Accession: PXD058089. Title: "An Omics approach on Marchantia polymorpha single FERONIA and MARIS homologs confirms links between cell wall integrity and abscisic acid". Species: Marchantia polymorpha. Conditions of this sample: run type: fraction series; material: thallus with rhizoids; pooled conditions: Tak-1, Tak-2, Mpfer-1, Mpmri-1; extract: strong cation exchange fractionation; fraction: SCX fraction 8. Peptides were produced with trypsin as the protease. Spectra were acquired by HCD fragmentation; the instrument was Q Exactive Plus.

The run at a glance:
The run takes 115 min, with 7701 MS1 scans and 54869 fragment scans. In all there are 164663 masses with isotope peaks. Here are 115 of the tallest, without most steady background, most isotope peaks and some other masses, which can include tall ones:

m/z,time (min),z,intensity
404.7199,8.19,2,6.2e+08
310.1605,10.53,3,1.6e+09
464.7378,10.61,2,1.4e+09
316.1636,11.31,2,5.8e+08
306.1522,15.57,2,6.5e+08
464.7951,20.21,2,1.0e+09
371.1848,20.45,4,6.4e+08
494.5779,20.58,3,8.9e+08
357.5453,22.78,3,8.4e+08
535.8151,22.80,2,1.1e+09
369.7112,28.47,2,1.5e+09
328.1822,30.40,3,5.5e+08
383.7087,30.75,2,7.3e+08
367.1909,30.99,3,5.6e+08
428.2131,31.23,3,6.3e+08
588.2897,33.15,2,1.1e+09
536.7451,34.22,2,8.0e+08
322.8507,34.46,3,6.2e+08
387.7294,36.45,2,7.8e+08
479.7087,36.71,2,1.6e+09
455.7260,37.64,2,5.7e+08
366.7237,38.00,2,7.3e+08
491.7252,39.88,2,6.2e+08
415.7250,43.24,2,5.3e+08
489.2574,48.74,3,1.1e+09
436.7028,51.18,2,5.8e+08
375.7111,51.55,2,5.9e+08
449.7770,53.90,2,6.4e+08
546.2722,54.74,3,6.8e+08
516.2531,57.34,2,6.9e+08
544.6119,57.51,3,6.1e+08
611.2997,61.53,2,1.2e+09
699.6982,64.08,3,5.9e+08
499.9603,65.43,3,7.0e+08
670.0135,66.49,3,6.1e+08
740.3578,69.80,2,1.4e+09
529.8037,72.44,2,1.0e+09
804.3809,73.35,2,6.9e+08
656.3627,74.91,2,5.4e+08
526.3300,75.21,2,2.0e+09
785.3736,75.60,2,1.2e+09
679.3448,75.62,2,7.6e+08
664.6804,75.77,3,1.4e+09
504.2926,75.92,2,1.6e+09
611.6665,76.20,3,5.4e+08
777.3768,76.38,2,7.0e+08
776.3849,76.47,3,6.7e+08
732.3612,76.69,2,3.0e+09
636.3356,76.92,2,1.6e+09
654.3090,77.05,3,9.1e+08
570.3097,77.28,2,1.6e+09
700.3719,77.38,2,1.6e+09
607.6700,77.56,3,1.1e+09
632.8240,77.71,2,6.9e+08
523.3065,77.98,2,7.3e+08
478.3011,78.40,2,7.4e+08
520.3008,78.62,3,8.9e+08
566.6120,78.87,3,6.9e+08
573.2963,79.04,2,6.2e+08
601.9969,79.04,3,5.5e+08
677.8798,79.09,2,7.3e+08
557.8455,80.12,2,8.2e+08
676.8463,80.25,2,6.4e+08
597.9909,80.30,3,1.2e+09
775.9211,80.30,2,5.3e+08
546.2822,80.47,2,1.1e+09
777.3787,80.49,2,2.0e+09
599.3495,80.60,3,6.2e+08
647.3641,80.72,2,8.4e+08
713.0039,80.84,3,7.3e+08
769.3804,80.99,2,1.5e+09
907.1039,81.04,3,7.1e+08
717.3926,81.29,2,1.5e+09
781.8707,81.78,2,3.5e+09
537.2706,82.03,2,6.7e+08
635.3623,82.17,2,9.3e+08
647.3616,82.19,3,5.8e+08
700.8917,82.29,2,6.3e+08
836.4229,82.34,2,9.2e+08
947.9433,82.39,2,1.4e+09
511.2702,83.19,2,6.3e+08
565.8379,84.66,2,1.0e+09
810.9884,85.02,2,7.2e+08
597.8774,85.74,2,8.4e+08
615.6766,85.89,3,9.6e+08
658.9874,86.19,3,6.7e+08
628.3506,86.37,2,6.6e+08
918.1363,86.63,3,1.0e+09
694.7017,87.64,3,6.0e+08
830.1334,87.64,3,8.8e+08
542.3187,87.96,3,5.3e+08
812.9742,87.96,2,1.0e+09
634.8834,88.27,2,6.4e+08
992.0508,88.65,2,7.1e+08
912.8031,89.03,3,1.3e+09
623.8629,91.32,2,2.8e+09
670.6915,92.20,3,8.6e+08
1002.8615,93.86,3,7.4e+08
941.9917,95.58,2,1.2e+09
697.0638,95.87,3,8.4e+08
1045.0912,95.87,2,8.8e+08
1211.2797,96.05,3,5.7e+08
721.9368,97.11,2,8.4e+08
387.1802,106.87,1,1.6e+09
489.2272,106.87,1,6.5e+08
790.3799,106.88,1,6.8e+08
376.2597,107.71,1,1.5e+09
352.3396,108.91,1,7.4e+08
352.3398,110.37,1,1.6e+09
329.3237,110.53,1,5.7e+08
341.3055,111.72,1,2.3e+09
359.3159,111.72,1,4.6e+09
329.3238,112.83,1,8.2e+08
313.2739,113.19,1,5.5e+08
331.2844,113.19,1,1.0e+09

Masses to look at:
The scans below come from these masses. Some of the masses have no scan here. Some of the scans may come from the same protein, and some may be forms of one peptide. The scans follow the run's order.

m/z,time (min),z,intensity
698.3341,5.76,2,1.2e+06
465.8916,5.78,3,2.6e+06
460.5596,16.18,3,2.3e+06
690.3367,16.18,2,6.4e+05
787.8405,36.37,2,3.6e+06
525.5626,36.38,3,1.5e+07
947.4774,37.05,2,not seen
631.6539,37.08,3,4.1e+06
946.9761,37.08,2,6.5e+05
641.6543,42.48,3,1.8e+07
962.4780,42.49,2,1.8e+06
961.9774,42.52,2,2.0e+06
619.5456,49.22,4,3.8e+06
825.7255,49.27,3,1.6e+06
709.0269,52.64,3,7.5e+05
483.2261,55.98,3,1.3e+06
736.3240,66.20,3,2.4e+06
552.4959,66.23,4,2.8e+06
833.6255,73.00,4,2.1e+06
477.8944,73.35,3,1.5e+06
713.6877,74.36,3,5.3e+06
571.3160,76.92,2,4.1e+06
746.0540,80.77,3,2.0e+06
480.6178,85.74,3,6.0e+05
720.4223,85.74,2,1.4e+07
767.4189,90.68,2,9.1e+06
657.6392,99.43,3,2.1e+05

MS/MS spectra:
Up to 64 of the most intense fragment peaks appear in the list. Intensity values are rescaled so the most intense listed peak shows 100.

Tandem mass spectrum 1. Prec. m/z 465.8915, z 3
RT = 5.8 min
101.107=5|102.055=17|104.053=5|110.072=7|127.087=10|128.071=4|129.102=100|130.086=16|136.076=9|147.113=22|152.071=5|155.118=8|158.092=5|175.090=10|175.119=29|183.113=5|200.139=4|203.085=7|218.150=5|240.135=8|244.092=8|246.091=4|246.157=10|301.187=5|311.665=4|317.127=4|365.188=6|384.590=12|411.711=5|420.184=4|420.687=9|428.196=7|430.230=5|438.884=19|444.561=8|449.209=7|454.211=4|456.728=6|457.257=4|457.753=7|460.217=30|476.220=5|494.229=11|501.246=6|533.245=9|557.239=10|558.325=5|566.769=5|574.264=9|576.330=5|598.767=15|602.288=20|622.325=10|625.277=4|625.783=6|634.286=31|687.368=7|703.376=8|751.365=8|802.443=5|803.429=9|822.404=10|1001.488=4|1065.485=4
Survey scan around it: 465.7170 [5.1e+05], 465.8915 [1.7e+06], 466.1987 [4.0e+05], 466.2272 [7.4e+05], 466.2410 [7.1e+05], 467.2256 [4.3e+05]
Explained peaks: 101.107: a1, 102.055: immonium E, 104.053: immonium M, 129.102: y1-H2O, 130.086: y1-NH3, 147.113: y1, 183.113: b2-NH3, 200.139: b2, 218.150: y2, 301.187: y3-CH4SO, 311.665: y5++, 317.127: internal AMN, 365.188: y3, 428.196: b4-NH3, 430.230: y4-CH4SO, 444.561: prec-CH4SO+++, 460.217: prec-NH3+++, 476.220: y8++, 494.229: y4, 501.246: y9-CH4SO++, 533.245: y9++, 557.239: b5-NH3, 558.325: y5-CH4SO, 566.769: y10-CH4SO++, 574.264: b5, 598.767: y10++, 602.288: y11-CH4SO++, 622.325: y5, 625.277: b11++, 634.286: y11++, 687.368: y6-CH4SO, 751.365: y6, 822.404: y7, 1001.488: y9-CH4SO, 1065.485: y9
Candidate sequences:
#1 KAMNEAEKEM[Oxidation]AK - very high, 99%

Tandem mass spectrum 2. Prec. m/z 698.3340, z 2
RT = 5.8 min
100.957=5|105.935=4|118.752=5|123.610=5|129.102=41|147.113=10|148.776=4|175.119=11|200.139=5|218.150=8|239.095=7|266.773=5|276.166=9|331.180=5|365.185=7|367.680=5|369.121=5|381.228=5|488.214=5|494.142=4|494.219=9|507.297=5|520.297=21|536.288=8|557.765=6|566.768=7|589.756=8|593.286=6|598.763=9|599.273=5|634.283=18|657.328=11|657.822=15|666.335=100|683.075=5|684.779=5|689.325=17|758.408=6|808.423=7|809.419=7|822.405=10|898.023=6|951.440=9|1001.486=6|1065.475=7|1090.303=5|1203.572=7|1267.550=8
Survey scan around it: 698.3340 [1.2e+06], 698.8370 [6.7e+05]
Same neutral mass as scan 1, in a different charge state and at about the same time. Shared peaks include that scan's y1, y2, y3, y4, y7, y9, y10++ and y11++.
Explained peaks: 129.102: y1-H2O, 147.113: y1, 200.139: b2, 218.150: y2, 331.180: b3, 365.185: y3, 367.680: y6-NH3++, 494.219: y4, 566.768: y10-CH4SO++, 589.756: b10++, 598.763: y10++, 634.283: y11++, 666.335: prec-CH4SO++, 689.325: prec-H2O++, 822.405: y7, 951.440: y8, 1001.486: y9-CH4SO, 1065.475: y9, 1267.550: y11
Candidate sequences:
#1 KAMNEAEKEM[Oxidation]AK - very high, 99%

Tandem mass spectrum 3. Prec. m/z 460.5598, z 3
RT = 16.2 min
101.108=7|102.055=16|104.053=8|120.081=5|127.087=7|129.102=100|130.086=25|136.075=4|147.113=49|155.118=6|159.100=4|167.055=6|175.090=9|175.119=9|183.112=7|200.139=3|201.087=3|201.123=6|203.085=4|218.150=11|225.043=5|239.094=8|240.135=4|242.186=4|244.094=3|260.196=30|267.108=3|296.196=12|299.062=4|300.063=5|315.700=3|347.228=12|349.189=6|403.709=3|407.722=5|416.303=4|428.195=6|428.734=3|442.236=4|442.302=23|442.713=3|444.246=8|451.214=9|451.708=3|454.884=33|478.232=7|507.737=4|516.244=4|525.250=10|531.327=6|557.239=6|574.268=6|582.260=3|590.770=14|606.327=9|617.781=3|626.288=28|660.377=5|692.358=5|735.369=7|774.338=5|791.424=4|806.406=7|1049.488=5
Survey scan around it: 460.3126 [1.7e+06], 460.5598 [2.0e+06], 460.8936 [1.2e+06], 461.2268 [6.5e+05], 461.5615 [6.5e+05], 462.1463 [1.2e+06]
Compared with scan 1, this peptide measures about 16.00 Da lighter. Shared peaks include scan 1's b2, b5, y1 and y2. Shifted by that mass: that scan's y3 to 349.189, y4 to 478.232, y5 to 606.327, y6 to 735.369, y7 to 806.406.
Explained peaks: 101.108: a1, 102.055: immonium E, 104.053: immonium M, 129.102: y1-H2O, 130.086: y1-NH3, 147.113: y1, 175.090: internal AM-CO, 183.112: b2-NH3, 200.139: b2, 201.087: internal EA, 201.123: y2-NH3, 203.085: internal AM, 218.150: y2, 244.094: internal NE, 349.189: y3, 403.709: y7++, 428.195: b4-NH3, 442.713: b8-H2O++, 454.884: prec-NH3+++, 478.232: y4, 516.244: b9++, 525.250: y9++, 557.239: b5-NH3, 574.268: b5, 582.260: y10-NH3++, 590.770: y10++, 606.327: y5, 617.781: y11-NH3++, 626.288: y11++, 735.369: y6, 774.338: b7, 806.406: y7, 1049.488: y9
Candidate sequences:
#1 KAMNEAEKEMAK - very high, 99%

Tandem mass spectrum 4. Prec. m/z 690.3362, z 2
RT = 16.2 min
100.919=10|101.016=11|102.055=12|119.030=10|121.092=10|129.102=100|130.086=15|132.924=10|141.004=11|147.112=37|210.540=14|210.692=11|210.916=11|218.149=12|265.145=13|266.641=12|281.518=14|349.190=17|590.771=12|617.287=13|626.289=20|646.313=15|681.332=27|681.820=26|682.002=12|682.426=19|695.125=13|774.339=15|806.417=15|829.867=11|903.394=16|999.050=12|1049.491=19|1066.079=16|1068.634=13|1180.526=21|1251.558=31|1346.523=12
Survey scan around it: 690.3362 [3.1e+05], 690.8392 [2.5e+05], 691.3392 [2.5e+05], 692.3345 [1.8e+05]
Same neutral mass as scan 3, at another charge and at about the same time. Recurring here: scan 3's b7, y1, y2, y3, y7, y9, y10++ and y11++.
Explained peaks: 102.055: immonium E, 129.102: y1-H2O, 130.086: y1-NH3, 147.112: y1, 218.149: y2, 349.190: y3, 590.771: y10++, 617.287: b11++, 626.289: y11++, 681.332: prec-H2O++, 681.820: prec-NH3++, 774.339: b7, 806.417: y7, 1049.491: y9, 1180.526: y10, 1251.558: y11
Candidate sequences:
#1 KAMNEAEKEMAK - very high, 99%

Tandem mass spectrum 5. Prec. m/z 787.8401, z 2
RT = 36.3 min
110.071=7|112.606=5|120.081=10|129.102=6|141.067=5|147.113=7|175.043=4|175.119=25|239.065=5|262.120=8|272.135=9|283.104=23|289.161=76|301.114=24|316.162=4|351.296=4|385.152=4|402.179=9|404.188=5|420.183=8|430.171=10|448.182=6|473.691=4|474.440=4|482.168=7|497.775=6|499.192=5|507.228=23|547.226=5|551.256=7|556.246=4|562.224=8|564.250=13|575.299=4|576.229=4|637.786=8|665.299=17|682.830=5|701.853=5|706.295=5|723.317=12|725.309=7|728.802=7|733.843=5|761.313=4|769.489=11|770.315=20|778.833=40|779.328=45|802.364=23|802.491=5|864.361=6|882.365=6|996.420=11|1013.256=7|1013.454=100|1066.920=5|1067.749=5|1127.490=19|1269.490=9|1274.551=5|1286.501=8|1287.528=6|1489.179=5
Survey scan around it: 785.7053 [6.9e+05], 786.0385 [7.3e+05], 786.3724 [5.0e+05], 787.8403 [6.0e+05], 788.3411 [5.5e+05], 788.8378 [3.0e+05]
Explained peaks: 110.071: immonium H, 120.081: immonium F, 175.119: y1, 262.120: internal NF, 272.135: y2-NH3, 283.104: b3-H2O, 289.161: y2, 301.114: b3, 404.188: y3, 430.171: b4-H2O, 448.182: b4, 507.228: y8++, 551.256: y4, 562.224: b5, 564.250: y9++, 637.786: y10++, 665.299: y5, 723.317: y12++, 778.833: prec-H2O++, 779.328: prec-NH3++, 802.364: y6, 996.420: y8-NH3, 1013.454: y8, 1127.490: y9, 1269.490: b11-NH3
Candidate sequences:
#1 EGNFNPNHNFDNR - very high, 99%

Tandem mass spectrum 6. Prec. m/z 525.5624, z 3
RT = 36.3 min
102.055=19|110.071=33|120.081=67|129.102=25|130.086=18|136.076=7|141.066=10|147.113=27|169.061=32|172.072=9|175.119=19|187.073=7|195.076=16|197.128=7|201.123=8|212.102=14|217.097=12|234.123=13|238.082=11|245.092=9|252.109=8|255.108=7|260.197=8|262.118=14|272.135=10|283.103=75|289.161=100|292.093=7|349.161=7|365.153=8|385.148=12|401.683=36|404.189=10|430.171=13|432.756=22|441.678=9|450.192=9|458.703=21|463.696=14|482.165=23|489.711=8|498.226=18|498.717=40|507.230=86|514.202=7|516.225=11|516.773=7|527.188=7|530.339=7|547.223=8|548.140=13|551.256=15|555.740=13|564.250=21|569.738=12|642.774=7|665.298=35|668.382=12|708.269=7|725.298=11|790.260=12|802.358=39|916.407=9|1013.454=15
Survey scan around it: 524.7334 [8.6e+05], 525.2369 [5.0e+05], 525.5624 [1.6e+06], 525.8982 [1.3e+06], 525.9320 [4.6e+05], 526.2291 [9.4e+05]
Same neutral mass as scan 5, at another charge and at about the same time. Shared peaks include scan 5's y2, y3, y4, y5, y6, y8, y8++ and y9++.
Explained peaks: 102.055: a1, 110.071: immonium H, 120.081: immonium F, 169.061: b2-H2O, 172.072: internal GN, 175.119: y1, 187.073: b2, 212.102: internal NP, 234.123: internal NF-CO, 252.109: internal NH, 262.118: internal NF, 272.135: y2-NH3, 283.103: b3-H2O, 289.161: y2, 349.161: internal PNH, 401.683: y6++, 404.189: y3, 430.171: b4-H2O, 450.192: y7-NH3++, 458.703: y7++, 498.226: y8-H2O++, 498.717: y8-NH3++, 507.230: y8++, 514.202: internal HNFD, 551.256: y4, 555.740: y9-NH3++, 564.250: y9++, 665.298: y5, 725.298: internal PNHNFD, 802.358: y6, 916.407: y7, 1013.454: y8
Candidate sequences:
#1 EGNFNPNHNFDNR - very high, 99%

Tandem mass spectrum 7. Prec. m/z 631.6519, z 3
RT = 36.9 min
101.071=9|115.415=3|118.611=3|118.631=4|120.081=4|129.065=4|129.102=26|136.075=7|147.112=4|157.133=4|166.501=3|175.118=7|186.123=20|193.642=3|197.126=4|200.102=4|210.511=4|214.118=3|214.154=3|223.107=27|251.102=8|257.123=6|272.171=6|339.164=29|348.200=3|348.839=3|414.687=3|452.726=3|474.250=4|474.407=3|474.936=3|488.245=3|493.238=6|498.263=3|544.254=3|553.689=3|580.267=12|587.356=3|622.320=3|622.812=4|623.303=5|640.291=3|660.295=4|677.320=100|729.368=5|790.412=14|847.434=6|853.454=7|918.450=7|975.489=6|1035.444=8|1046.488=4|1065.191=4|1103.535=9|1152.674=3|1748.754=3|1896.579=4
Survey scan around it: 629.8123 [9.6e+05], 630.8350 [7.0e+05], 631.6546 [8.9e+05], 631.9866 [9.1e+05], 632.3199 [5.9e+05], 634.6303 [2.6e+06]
Explained peaks: 101.071: immonium Q, 129.065: internal GA, 136.075: immonium Y, 175.118: y1, 186.123: internal GK, 197.126: internal PV, 200.102: internal AQ, 223.107: a2, 251.102: b2, 257.123: internal QGA, 339.164: y7++, 452.726: b9++, 488.245: b10++, 493.238: y5, 580.267: y6, 660.295: y7-NH3, 677.320: y7, 729.368: y15++, 790.412: y8, 847.434: b8, 918.450: y9, 975.489: b10, 1103.535: b11
Candidate sequences:
#1 SYGKPVSQGAQLPSSGSSR - very high, 99%

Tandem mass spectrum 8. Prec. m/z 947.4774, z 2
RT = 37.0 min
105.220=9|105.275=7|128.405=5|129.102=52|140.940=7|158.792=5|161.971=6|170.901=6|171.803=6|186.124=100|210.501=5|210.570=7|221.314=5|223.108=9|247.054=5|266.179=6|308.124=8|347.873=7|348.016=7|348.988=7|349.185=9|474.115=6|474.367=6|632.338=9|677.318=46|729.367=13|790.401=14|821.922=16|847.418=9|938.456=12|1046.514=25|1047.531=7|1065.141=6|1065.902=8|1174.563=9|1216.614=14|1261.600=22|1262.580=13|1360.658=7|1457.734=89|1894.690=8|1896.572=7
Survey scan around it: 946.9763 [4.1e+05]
Explained peaks: 186.124: internal GK, 223.108: a2, 308.124: b3, 349.185: y3, 632.338: b6, 677.318: y7, 729.367: y15++, 790.401: y8, 821.922: y17++, 847.418: b8, 938.456: prec-NH3++, 1046.514: y11, 1174.563: y12, 1216.614: b12, 1261.600: y13, 1360.658: y14, 1457.734: y15
Candidate sequences:
#1 SYGKPVSQGAQLPSSGSSR as its M+1 isotope - very high, 99%

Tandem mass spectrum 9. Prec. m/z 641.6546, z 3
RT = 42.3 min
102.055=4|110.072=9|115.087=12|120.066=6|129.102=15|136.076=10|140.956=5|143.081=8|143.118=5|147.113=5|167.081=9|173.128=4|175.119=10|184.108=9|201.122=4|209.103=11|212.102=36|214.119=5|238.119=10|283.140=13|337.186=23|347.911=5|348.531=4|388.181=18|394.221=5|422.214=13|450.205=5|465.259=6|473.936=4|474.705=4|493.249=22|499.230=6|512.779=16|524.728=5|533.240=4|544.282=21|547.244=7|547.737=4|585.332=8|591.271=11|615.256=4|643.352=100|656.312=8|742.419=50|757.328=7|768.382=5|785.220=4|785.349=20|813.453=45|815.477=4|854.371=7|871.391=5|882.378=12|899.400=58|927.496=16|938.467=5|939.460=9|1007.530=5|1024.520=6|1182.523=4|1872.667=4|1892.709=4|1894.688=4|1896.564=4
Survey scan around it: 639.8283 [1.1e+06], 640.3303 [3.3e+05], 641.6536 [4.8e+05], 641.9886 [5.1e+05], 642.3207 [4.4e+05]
Explained peaks: 102.055: y1-H2O, 110.072: immonium H, 115.087: a2, 120.066: y1, 136.076: immonium Y, 143.081: b2, 184.108: internal NP-CO, 209.103: internal AH, 212.102: internal NP, 214.119: b3, 283.140: internal PNA, 388.181: y5, 394.221: a5, 422.214: b5, 450.205: b9++, 465.259: a6, 493.249: b6, 512.779: y11++, 544.282: y6, 547.244: b11-NH3++, 591.271: b12++, 643.352: y7, 656.312: b7, 742.419: y8, 768.382: b15++, 785.349: b8, 813.453: y9, 882.378: b9-NH3, 899.400: b9, 927.496: y10, 1007.530: y11-NH3
Candidate sequences:
#1 AAAAHAYENPNAVVRPGGGT - very high, 99%

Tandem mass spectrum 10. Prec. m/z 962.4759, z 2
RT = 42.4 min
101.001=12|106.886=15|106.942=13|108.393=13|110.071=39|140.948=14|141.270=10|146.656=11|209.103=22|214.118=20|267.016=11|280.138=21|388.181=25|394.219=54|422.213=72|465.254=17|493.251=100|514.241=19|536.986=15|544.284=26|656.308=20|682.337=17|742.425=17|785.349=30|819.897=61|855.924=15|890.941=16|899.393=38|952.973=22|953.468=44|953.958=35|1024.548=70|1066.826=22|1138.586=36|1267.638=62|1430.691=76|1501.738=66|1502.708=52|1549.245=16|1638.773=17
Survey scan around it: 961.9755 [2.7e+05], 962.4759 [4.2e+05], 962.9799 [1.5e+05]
Explained peaks: 110.071: immonium H, 209.103: internal AH, 214.118: b3, 280.138: internal AAH, 388.181: y5, 394.219: a5, 422.213: b5, 465.254: a6, 493.251: b6, 544.284: y6, 656.308: b7, 742.425: y8, 785.349: b8, 819.897: y16++, 890.941: y18++, 899.393: b9, 952.973: prec-H2O++, 953.468: prec-NH3++, 1024.548: y11, 1138.586: y12, 1267.638: y13, 1430.691: y14, 1501.738: y15, 1638.773: y16
Candidate sequences:
#1 AAAAHAYENPNAVVRPGGGT as its M+1 isotope - very high, 99%

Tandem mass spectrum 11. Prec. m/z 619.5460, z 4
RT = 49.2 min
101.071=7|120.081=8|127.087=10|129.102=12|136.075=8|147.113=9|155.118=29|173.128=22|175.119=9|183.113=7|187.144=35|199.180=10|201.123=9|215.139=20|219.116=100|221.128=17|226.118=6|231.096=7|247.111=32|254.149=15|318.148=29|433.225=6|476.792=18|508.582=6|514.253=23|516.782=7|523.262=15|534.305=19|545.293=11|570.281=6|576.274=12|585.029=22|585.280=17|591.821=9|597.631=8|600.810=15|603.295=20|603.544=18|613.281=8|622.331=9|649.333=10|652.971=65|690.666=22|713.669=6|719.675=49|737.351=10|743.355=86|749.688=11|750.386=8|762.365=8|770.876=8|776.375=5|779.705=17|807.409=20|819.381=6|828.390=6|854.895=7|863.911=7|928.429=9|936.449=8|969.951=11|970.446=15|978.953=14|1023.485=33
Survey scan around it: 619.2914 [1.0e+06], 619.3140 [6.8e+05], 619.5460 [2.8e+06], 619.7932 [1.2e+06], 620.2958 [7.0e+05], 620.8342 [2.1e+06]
Explained peaks: 101.071: immonium Q, 173.128: internal SI-CO, 175.119: y1, 183.113: b2-CH4SO, 187.144: internal IT-CO, 201.123: internal SI, 215.139: internal IT, 219.116: a2, 231.096: internal TE, 247.111: b2, 254.149: b3-CH4SO, 318.148: b3, 433.225: y11+++, 476.792: y8++, 514.253: y13+++, 534.305: y9++, 576.274: y15+++, 591.821: y10++, 603.295: prec-CH4SO++++, 603.544: prec-CH4SO++++ iso1, 649.333: y11++, 652.971: y17+++, 690.666: y18+++, 719.675: y19+++, 743.355: y20+++, 762.365: y13-NH3++, 770.876: y13++, 776.375: y21+++, 828.390: y14++, 854.895: y15-H2O++, 863.911: y15++, 928.429: y16++, 969.951: y17-H2O++, 970.446: y17-NH3++, 978.953: y17++
Candidate sequences:
#1 M[Oxidation]VASITEADQDDDDRAPLRPSR as its M+1 isotope - very high, 99%

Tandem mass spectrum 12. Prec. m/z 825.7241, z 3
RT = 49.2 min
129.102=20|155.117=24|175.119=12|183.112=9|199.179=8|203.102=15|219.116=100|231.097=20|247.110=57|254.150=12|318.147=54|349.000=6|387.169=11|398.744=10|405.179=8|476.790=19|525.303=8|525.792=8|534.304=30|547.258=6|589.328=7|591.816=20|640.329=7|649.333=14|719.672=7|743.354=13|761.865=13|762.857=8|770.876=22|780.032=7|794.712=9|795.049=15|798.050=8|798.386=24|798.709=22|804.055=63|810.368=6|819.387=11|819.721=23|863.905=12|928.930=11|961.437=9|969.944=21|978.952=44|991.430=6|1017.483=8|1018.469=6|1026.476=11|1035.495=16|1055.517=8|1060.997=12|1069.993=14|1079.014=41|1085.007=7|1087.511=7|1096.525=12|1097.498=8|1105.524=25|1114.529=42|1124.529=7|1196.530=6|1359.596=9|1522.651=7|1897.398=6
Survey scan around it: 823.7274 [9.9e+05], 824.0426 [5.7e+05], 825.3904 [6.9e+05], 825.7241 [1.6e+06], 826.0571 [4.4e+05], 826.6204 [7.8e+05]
Explained peaks: 175.119: y1, 183.112: b2-CH4SO, 203.102: internal TE-CO, 219.116: a2, 231.097: internal TE, 247.110: b2, 254.150: b3-CH4SO, 318.147: b3, 387.169: b4-H2O, 398.744: y7++, 405.179: b4, 476.790: y8++, 525.303: y9-H2O++, 525.792: y9-NH3++, 534.304: y9++, 591.816: y10++, 640.329: y11-H2O++, 649.333: y11++, 719.672: y19+++, 743.354: y20+++, 761.865: y13-H2O++, 770.876: y13++, 804.055: prec-CH4SO+++, 819.387: b8, 819.721: prec-NH3+++, 863.905: y15++, 969.944: y17-H2O++, 978.952: y17++, 1035.495: y18++, 1069.993: y19-H2O++, 1079.014: y19++, 1105.524: y20-H2O++, 1114.529: y20++
Candidate sequences:
#1 M[Oxidation]VASITEADQDDDDRAPLRPSR as its M+1 isotope - very high, 99%

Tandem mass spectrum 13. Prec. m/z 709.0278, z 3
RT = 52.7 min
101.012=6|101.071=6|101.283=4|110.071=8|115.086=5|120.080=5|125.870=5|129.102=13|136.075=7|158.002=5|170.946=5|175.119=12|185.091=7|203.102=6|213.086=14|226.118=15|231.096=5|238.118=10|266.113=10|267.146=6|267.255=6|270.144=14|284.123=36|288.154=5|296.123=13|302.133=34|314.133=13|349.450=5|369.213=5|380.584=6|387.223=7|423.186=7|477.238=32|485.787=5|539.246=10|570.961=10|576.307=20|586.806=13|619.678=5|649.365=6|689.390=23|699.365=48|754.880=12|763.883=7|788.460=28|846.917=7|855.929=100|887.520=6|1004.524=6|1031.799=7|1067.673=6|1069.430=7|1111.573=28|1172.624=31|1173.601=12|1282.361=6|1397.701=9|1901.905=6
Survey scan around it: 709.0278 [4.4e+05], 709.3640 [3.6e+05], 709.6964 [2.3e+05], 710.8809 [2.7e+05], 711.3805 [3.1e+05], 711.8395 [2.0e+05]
Explained peaks: 101.071: immonium Q, 120.080: immonium F, 129.102: y1-H2O, 185.091: internal PS, 203.102: a2, 213.086: b2-H2O, 226.118: internal PQ, 231.096: b2, 284.123: b3-H2O, 296.123: internal PSE-H2O, 302.133: b3, 314.133: internal PSE, 369.213: internal ALPS, 539.246: internal PSEPQ, 586.806: y12++, 699.365: y14++, 754.880: y15-H2O++, 763.883: y15++, 846.917: y17-H2O++, 855.929: y17++, 1004.524: y10, 1172.624: y12, 1397.701: y14
Candidate sequences:
#1 ETALPSEPQPAGQAGSRPGFK - high, 90%

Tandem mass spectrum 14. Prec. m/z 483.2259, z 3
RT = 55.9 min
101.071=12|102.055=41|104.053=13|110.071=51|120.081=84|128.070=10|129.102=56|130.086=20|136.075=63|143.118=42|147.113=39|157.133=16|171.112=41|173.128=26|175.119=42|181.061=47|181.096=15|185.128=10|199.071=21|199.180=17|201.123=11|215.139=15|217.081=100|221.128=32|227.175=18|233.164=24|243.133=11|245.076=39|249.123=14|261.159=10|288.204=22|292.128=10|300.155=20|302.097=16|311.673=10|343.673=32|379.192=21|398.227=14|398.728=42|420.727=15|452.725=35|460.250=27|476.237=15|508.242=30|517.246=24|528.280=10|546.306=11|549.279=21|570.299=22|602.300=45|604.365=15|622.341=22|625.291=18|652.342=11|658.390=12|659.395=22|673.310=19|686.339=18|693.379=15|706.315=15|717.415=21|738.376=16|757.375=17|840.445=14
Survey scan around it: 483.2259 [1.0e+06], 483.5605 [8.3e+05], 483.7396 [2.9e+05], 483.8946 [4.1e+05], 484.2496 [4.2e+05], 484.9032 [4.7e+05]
Explained peaks: 102.055: immonium E, 104.053: immonium M, 110.071: immonium H, 120.081: immonium F, 175.119: y1, 217.081: a2, 245.076: b2, 288.204: y2, 300.155: internal EGL, 302.097: b3, 311.673: y5-CH4SO++, 343.673: y5++, 379.192: y6++, 420.727: y7-CH4SO++, 452.725: y7++, 508.242: y8-H2O++, 517.246: y8++, 549.279: y4, 570.299: y10-CH4SO++, 602.300: y10++, 622.341: y5-CH4SO, 686.339: y5, 693.379: y6-CH4SO, 757.375: y6, 840.445: y7-CH4SO
Candidate sequences:
#1 DEGLEFAHNM[Oxidation]IR - very high, 99%

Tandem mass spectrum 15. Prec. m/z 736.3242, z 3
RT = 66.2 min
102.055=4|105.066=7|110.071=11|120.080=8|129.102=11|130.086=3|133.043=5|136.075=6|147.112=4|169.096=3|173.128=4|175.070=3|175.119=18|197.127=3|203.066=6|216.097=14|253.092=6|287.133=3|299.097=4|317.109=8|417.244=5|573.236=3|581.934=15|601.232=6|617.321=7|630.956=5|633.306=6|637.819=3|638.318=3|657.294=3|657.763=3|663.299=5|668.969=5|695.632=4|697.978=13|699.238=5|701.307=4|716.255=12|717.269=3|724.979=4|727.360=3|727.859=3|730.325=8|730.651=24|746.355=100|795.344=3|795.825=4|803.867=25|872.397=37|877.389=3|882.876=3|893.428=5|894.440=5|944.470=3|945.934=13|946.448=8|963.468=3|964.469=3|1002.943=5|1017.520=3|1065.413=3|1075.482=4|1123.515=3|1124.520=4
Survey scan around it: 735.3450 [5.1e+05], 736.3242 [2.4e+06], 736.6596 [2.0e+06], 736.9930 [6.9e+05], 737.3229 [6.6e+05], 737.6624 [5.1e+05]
Explained peaks: 102.055: immonium E, 110.071: immonium H, 120.080: immonium F, 175.070: a2, 175.119: y1, 203.066: b2, 253.092: internal HD, 287.133: y2-NH3, 299.097: b3-H2O, 317.109: b3, 417.244: y3, 573.236: a5, 601.232: b5, 617.321: y5, 630.956: y15+++, 633.306: y10++, 657.763: b11++, 668.969: y16+++, 697.978: y17+++, 699.238: b6-NH3, 716.255: b6, 730.325: prec-H2O+++, 730.651: prec-NH3+++, 746.355: y6, 795.344: y13-NH3++, 795.825: b13++, 803.867: y13++, 872.397: y14++, 893.428: y7, 945.934: y15++, 1002.943: y16++
Candidate sequences:
#1 DSNFHDPERESFEAELER - very high, 99%

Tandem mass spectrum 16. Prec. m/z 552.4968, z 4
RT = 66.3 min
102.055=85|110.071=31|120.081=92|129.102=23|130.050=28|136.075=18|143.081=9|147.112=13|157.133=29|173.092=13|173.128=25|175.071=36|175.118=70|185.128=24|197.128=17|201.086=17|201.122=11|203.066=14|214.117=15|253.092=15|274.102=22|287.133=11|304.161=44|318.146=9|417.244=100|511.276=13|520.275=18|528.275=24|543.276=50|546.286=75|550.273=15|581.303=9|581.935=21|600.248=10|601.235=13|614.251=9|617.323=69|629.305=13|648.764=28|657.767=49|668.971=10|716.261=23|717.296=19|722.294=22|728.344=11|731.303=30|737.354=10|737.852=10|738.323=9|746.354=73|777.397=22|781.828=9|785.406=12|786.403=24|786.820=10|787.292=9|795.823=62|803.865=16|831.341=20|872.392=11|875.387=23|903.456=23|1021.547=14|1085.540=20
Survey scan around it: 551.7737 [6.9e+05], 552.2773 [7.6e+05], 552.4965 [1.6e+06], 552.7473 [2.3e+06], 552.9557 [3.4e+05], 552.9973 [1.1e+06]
The same neutral mass as scan 15, at another charge and at about the same time. Recurring here: scan 15's b11++, b13++, y1, y3, y5, y13++, y14++ and y16+++.
Explained peaks: 102.055: immonium E, 110.071: immonium H, 120.081: immonium F, 173.092: internal EA-CO, 175.071: a2, 175.118: y1, 201.086: internal EA, 203.066: b2, 253.092: internal HD, 287.133: y2-NH3, 304.161: y2, 417.244: y3, 528.275: y4-H2O, 546.286: y4, 581.935: y14+++, 601.235: b5, 614.251: b10++, 617.323: y5, 648.764: b11-H2O++, 657.767: b11++, 668.971: y16+++, 716.261: b6, 722.294: b12-H2O++, 731.303: b12++, 737.354: y12-H2O++, 737.852: y12-H2O++ iso1, 786.820: b13-H2O++, 795.823: b13++, 803.865: y13++, 831.341: b14++, 872.392: y14++
Candidate sequences:
#1 DSNFHDPERESFEAELER - very high, 99%

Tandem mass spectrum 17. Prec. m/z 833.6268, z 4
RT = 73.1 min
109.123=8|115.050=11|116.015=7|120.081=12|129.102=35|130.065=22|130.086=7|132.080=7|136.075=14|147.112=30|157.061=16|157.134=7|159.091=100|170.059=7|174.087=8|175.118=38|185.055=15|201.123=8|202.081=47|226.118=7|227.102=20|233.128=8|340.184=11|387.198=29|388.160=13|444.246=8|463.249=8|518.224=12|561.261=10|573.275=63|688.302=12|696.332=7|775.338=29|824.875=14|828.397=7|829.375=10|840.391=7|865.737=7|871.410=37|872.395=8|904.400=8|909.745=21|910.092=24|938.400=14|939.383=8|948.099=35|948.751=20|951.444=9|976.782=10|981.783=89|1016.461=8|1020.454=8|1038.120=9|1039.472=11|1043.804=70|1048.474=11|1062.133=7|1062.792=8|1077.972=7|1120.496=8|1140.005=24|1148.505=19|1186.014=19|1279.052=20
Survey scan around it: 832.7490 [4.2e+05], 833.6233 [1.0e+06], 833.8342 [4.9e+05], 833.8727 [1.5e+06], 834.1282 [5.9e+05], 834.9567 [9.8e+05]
Explained peaks: 115.050: internal GG, 136.075: immonium Y, 159.091: immonium W, 174.087: a2, 175.118: y1, 185.055: b2-NH3, 202.081: b2, 226.118: internal PQ, 227.102: internal EP, 387.198: y3, 388.160: b3, 518.224: y8++, 573.275: y4, 688.302: y5, 775.338: y6, 828.397: y22+++, 829.375: y15-NH3++, 871.410: y23+++, 909.745: y24+++, 938.400: y7, 948.099: y25+++, 951.444: y17++, 981.783: y26+++, 1039.472: b18-NH3++, 1043.804: y27+++, 1140.005: b21-NH3++, 1148.505: b21++
Candidate sequences:
#1 SNWTDDEREPAQNLRPQGGSGPYSDWPDR as its M+1 isotope - high, 85%
#2 SNWTDDEREPAQ[Deamidated]NLRPQGGSGPYSDWPDR - very low, 10%

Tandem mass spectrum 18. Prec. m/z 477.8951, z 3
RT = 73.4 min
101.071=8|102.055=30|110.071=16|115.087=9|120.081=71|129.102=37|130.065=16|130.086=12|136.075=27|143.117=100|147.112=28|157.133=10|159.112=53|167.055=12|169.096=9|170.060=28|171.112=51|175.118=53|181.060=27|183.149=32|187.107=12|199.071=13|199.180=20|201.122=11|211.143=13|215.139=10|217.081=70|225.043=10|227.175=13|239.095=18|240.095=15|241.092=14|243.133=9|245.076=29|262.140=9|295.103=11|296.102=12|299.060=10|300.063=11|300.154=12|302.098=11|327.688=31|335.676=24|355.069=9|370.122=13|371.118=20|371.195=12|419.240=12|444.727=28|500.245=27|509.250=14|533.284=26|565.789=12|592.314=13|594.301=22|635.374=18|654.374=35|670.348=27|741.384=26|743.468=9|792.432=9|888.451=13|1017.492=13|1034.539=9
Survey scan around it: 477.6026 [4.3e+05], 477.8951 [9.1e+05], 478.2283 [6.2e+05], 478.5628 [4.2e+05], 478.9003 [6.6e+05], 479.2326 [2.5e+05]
Against scan 14, the neutral mass is about 15.99 Da lighter. The peaks in common include that scan's b2, b3 and y1. Moved by the same mass, divided by the ion's charge: that scan's y4 to 533.284, y5 to 670.348, y5++ to 335.676, y6 to 741.384, y6++ to 371.195.
Explained peaks: 102.055: immonium E, 110.071: immonium H, 120.081: immonium F, 175.118: y1, 217.081: a2, 245.076: b2, 300.154: internal EGL, 302.098: b3, 335.676: y5++, 371.195: y6++, 419.240: y3, 444.727: y7++, 500.245: y8-H2O++, 509.250: y8++, 533.284: y4, 565.789: y9++, 594.301: y10++, 670.348: y5, 741.384: y6, 888.451: y7, 1017.492: y8
Candidate sequences:
#1 DEGLEFAHNMIR - very high, 99%

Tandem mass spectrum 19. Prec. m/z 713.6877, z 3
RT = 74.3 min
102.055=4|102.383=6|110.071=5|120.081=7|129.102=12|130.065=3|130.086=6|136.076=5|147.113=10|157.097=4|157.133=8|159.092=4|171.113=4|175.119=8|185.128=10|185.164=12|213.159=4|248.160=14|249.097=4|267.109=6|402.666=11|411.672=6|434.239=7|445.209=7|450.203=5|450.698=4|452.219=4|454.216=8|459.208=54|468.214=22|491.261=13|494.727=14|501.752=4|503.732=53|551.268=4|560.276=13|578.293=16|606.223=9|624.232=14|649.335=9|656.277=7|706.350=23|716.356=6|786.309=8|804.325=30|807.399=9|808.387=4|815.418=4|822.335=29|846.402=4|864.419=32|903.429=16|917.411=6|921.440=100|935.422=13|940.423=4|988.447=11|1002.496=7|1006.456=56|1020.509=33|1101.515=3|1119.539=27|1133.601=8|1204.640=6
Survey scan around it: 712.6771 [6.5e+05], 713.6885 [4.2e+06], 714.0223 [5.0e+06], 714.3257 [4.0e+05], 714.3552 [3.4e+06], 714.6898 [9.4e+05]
Explained peaks: 102.055: a1, 110.071: immonium H, 129.102: y1-H2O, 130.086: y1-NH3, 147.113: y1, 157.097: internal VG, 157.133: internal IA-CO, 159.092: immonium W, 185.128: internal IA, 185.164: internal LV-CO, 213.159: internal LV, 248.160: y2, 249.097: b2-H2O, 267.109: b2, 402.666: b8-H2O++, 411.672: b8++, 434.239: y3, 452.219: y10-H2O++, 459.208: b9-H2O++, 468.214: b9++, 491.261: y4, 494.727: b10-H2O++, 501.752: y11-H2O++, 503.732: b10++, 551.268: b11-H2O++, 560.276: b11++, 578.293: y5, 606.223: b6-H2O, 624.232: b6, 649.335: y6, 706.350: y7, 804.325: b8-H2O, 807.399: y8, 822.335: b8, 846.402: y9-H2O, 864.419: y9, 903.429: y10-H2O, 917.411: b9-H2O, 921.440: y10, 935.422: b9, 988.447: b10-H2O, 1002.496: y11-H2O, 1006.456: b10, 1020.509: y11, 1119.539: b11, 1133.601: y12, 1204.640: y13
Candidate sequences:
#1 EHAGNDPTIALVGGTGASGWTK - very high, 99%

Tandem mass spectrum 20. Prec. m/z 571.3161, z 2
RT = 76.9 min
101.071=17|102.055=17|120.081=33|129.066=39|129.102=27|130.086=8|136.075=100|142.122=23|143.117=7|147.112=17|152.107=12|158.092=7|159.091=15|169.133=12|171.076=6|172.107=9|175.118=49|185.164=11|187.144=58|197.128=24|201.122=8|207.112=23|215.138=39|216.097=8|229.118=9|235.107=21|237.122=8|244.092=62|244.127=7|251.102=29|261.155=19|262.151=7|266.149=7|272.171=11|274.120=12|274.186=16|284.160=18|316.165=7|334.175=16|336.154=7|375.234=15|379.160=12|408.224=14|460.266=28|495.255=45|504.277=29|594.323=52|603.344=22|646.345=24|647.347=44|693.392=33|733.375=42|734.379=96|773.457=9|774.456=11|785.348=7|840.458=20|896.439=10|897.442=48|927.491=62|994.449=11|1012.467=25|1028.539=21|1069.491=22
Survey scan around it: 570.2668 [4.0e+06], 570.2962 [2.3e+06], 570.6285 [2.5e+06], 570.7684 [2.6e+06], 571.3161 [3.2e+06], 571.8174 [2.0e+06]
Explained peaks: 120.081: immonium F, 129.102: y1-H2O, 130.086: y1-NH3, 147.112: y1, 187.144: a2, 197.128: b2-H2O, 215.138: b2, 244.127: y2-NH3, 261.155: y2, 284.160: b3-H2O, 316.165: internal SFV-H2O, 334.175: internal SFV, 336.154: internal TSF, 408.224: y3, 495.255: y4, 594.323: y5, 693.392: y6, 840.458: y7, 927.491: y8, 1028.539: y9
Candidate sequences:
#1 LTSFVVSFNK - very high, 99%

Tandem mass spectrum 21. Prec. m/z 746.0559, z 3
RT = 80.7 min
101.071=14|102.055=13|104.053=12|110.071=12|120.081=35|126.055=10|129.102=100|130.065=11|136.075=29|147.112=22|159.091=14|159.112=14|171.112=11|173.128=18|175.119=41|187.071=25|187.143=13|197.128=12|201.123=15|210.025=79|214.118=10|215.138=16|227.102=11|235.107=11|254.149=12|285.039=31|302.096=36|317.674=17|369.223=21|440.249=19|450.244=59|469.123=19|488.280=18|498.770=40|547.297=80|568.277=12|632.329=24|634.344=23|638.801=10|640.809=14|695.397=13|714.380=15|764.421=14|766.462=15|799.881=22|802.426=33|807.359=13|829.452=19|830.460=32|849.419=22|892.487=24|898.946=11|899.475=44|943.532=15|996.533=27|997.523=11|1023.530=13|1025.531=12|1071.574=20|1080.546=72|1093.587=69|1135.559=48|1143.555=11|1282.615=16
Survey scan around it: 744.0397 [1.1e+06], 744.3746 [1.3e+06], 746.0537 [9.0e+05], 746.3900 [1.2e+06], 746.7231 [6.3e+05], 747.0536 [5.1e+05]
Explained peaks: 101.071: immonium Q, 102.055: immonium E, 110.071: immonium H, 120.081: immonium F, 175.119: y1, 187.071: b2, 302.096: b3, 317.674: y5++, 440.249: internal PTLQ, 450.244: y8++, 498.770: y9++, 547.297: y10++, 634.344: y5, 802.426: y7, 899.475: y8, 996.533: y9, 1025.531: y19++, 1093.587: y10, 1143.555: b11
Candidate sequences:
#1 GEDFPTLQAALPPPPAPPQHR - high, 90%

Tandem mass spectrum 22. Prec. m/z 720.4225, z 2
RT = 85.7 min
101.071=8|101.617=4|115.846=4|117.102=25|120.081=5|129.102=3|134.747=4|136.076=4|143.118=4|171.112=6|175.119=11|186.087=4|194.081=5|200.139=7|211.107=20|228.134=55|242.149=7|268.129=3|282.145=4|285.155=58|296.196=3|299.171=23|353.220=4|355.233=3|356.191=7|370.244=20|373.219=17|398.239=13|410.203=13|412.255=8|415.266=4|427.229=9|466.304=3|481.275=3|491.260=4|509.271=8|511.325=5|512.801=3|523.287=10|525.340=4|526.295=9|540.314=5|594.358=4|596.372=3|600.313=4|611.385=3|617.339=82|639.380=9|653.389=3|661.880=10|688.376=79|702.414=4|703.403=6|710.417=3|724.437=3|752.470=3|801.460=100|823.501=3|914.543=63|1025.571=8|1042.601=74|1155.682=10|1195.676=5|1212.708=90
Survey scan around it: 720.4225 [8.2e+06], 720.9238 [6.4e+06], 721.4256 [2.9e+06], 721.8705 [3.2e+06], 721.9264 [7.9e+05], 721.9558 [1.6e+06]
Explained peaks: 101.071: immonium Q, 120.081: immonium F, 143.118: internal GL-CO, 171.112: internal GL, 175.119: y1, 186.087: internal QG, 200.139: a2, 211.107: b2-NH3, 228.134: b2, 242.149: internal LQ, 268.129: b3-NH3, 285.155: b3, 299.171: internal QGL, 355.233: internal LQI, 356.191: y3-NH3, 370.244: a4, 373.219: y3, 398.239: b4, 412.255: internal GLQI, 427.229: internal QGLQ, 509.271: b5-NH3, 512.801: y9-H2O++, 526.295: b5, 600.313: y5-NH3, 611.385: a6, 617.339: y5, 639.380: b6, 661.880: y12-H2O++, 688.376: y6, 752.470: b7, 801.460: y7, 823.501: b8, 914.543: y8, 1025.571: y9-NH3, 1042.601: y9, 1155.682: y10, 1195.676: y11-NH3, 1212.708: y11
Candidate sequences:
#1 VQGLQILAPFPTR - very high, 99%

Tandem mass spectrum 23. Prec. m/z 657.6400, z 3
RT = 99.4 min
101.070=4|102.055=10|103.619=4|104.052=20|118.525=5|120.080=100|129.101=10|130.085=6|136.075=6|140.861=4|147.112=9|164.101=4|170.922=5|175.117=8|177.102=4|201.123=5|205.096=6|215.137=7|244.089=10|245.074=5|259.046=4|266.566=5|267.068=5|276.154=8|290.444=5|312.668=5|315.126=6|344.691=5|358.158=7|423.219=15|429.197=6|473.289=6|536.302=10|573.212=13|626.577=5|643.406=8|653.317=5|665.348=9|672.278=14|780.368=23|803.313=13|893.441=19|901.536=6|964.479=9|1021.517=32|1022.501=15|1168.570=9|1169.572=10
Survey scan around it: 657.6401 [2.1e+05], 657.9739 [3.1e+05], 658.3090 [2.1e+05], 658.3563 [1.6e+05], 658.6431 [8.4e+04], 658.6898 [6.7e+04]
Explained peaks: 102.055: immonium E, 104.052: immonium M, 120.080: immonium F, 129.101: y1-H2O, 130.085: y1-NH3, 147.112: y1, 177.102: internal FG-CO, 205.096: internal FG, 244.089: b2, 245.074: internal DE, 276.154: y2, 315.126: b3, 358.158: internal EEV, 423.219: y3, 429.197: internal AEEV, 536.302: y4, 573.212: b5, 665.348: y5, 672.278: b6, 780.368: y6, 803.313: b7, 893.441: y7, 964.479: y8, 1021.517: y9, 1168.570: y10, 1169.572: y10 iso1
Candidate sequences:
#1 NEAEEVMFGALDELFEK - very high, 99%

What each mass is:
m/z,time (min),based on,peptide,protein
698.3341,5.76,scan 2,KAMNEAEKEM[Oxidation]AK,Uncharacterized protein (A0A176VIP7)
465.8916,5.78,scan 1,KAMNEAEKEM[Oxidation]AK,Uncharacterized protein (A0A176VIP7)
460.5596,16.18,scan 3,KAMNEAEKEMAK,Uncharacterized protein (A0A176VIP7)
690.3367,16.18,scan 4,KAMNEAEKEMAK,Uncharacterized protein (A0A176VIP7)
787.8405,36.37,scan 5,EGNFNPNHNFDNR,BAT2 N-terminal domain-containing protein (A0A176VQG3)
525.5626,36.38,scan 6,EGNFNPNHNFDNR,BAT2 N-terminal domain-containing protein (A0A176VQG3)
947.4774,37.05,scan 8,SYGKPVSQGAQLPSSGSSR as its M+1 isotope,BAT2 N-terminal domain-containing protein (A0A176VQG3)
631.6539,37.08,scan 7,SYGKPVSQGAQLPSSGSSR,BAT2 N-terminal domain-containing protein (A0A176VQG3)
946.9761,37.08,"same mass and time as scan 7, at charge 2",SYGKPVSQGAQLPSSGSSR,BAT2 N-terminal domain-containing protein (A0A176VQG3)
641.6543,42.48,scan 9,AAAAHAYENPNAVVRPGGGT,Uncharacterized protein (A0A176VIP7)
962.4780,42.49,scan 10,AAAAHAYENPNAVVRPGGGT as its M+1 isotope,Uncharacterized protein (A0A176VIP7)
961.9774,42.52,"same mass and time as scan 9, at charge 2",AAAAHAYENPNAVVRPGGGT,Uncharacterized protein (A0A176VIP7)
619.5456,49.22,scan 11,M[Oxidation]VASITEADQDDDDRAPLRPSR as its M+1 isotope,BAT2 N-terminal domain-containing protein (A0A176VQG3)
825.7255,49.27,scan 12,M[Oxidation]VASITEADQDDDDRAPLRPSR as its M+1 isotope,BAT2 N-terminal domain-containing protein (A0A176VQG3)
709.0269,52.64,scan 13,ETALPSEPQPAGQAGSRPGFK,BAT2 N-terminal domain-containing protein (A0A176VQG3)
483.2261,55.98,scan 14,DEGLEFAHNM[Oxidation]IR,BAT2 N-terminal domain-containing protein (A0A176VQG3)
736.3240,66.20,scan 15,DSNFHDPERESFEAELER,BAT2 N-terminal domain-containing protein (A0A176VQG3)
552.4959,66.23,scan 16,DSNFHDPERESFEAELER,BAT2 N-terminal domain-containing protein (A0A176VQG3)
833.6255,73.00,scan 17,SNWTDDEREPAQNLRPQGGSGPYSDWPDR as its M+1 isotope,BAT2 N-terminal domain-containing protein (A0A176VQG3)
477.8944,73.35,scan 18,DEGLEFAHNMIR,BAT2 N-terminal domain-containing protein (A0A176VQG3)
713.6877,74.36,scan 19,EHAGNDPTIALVGGTGASGWTK,BAT2 N-terminal domain-containing protein (A0A176VQG3)
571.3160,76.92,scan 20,LTSFVVSFNK,Leucine-rich repeat-containing N-terminal plant-type domain-containing protein (A0A176WEU5)
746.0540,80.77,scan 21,GEDFPTLQAALPPPPAPPQHR,BAT2 N-terminal domain-containing protein (A0A176VQG3)
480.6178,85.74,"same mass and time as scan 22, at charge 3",VQGLQILAPFPTR,Leucine-rich repeat-containing N-terminal plant-type domain-containing protein (A0A176WEU5)
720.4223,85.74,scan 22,VQGLQILAPFPTR,Leucine-rich repeat-containing N-terminal plant-type domain-containing protein (A0A176WEU5)
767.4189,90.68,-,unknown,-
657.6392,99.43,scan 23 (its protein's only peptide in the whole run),NEAEEVMFGALDELFEK,3-ketoacyl-CoA synthase (A0AAF6AM14) (rests on one peptide)

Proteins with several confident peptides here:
- Scans 1, 2, 3, 4, 9 and 10: 2 peptides of Uncharacterized protein (AXG93_2269s1110, A0A176VIP7). These scans cover residues 70-81 and 89-108 of its 108 residues.
- Scans 5, 6, 7, 8, 11, 12, 13, 14, 15, 16, 17, 18, 19 and 21: 9 peptides of BAT2 N-terminal domain-containing protein (AXG93_4291s1000, A0A176VQG3). These scans cover residues 77-95, 140-161, 268-288, 354-374, 392-420, 489-501, 750-767, 917-938 and 1011-1022 of its 2921 residues.
- Scans 20 and 22: 2 peptides of Leucine-rich repeat-containing N-terminal plant-type domain-containing protein (AXG93_4874s1330, A0A176WEU5). These scans cover residues 118-130 and 281-290 of its 647 residues.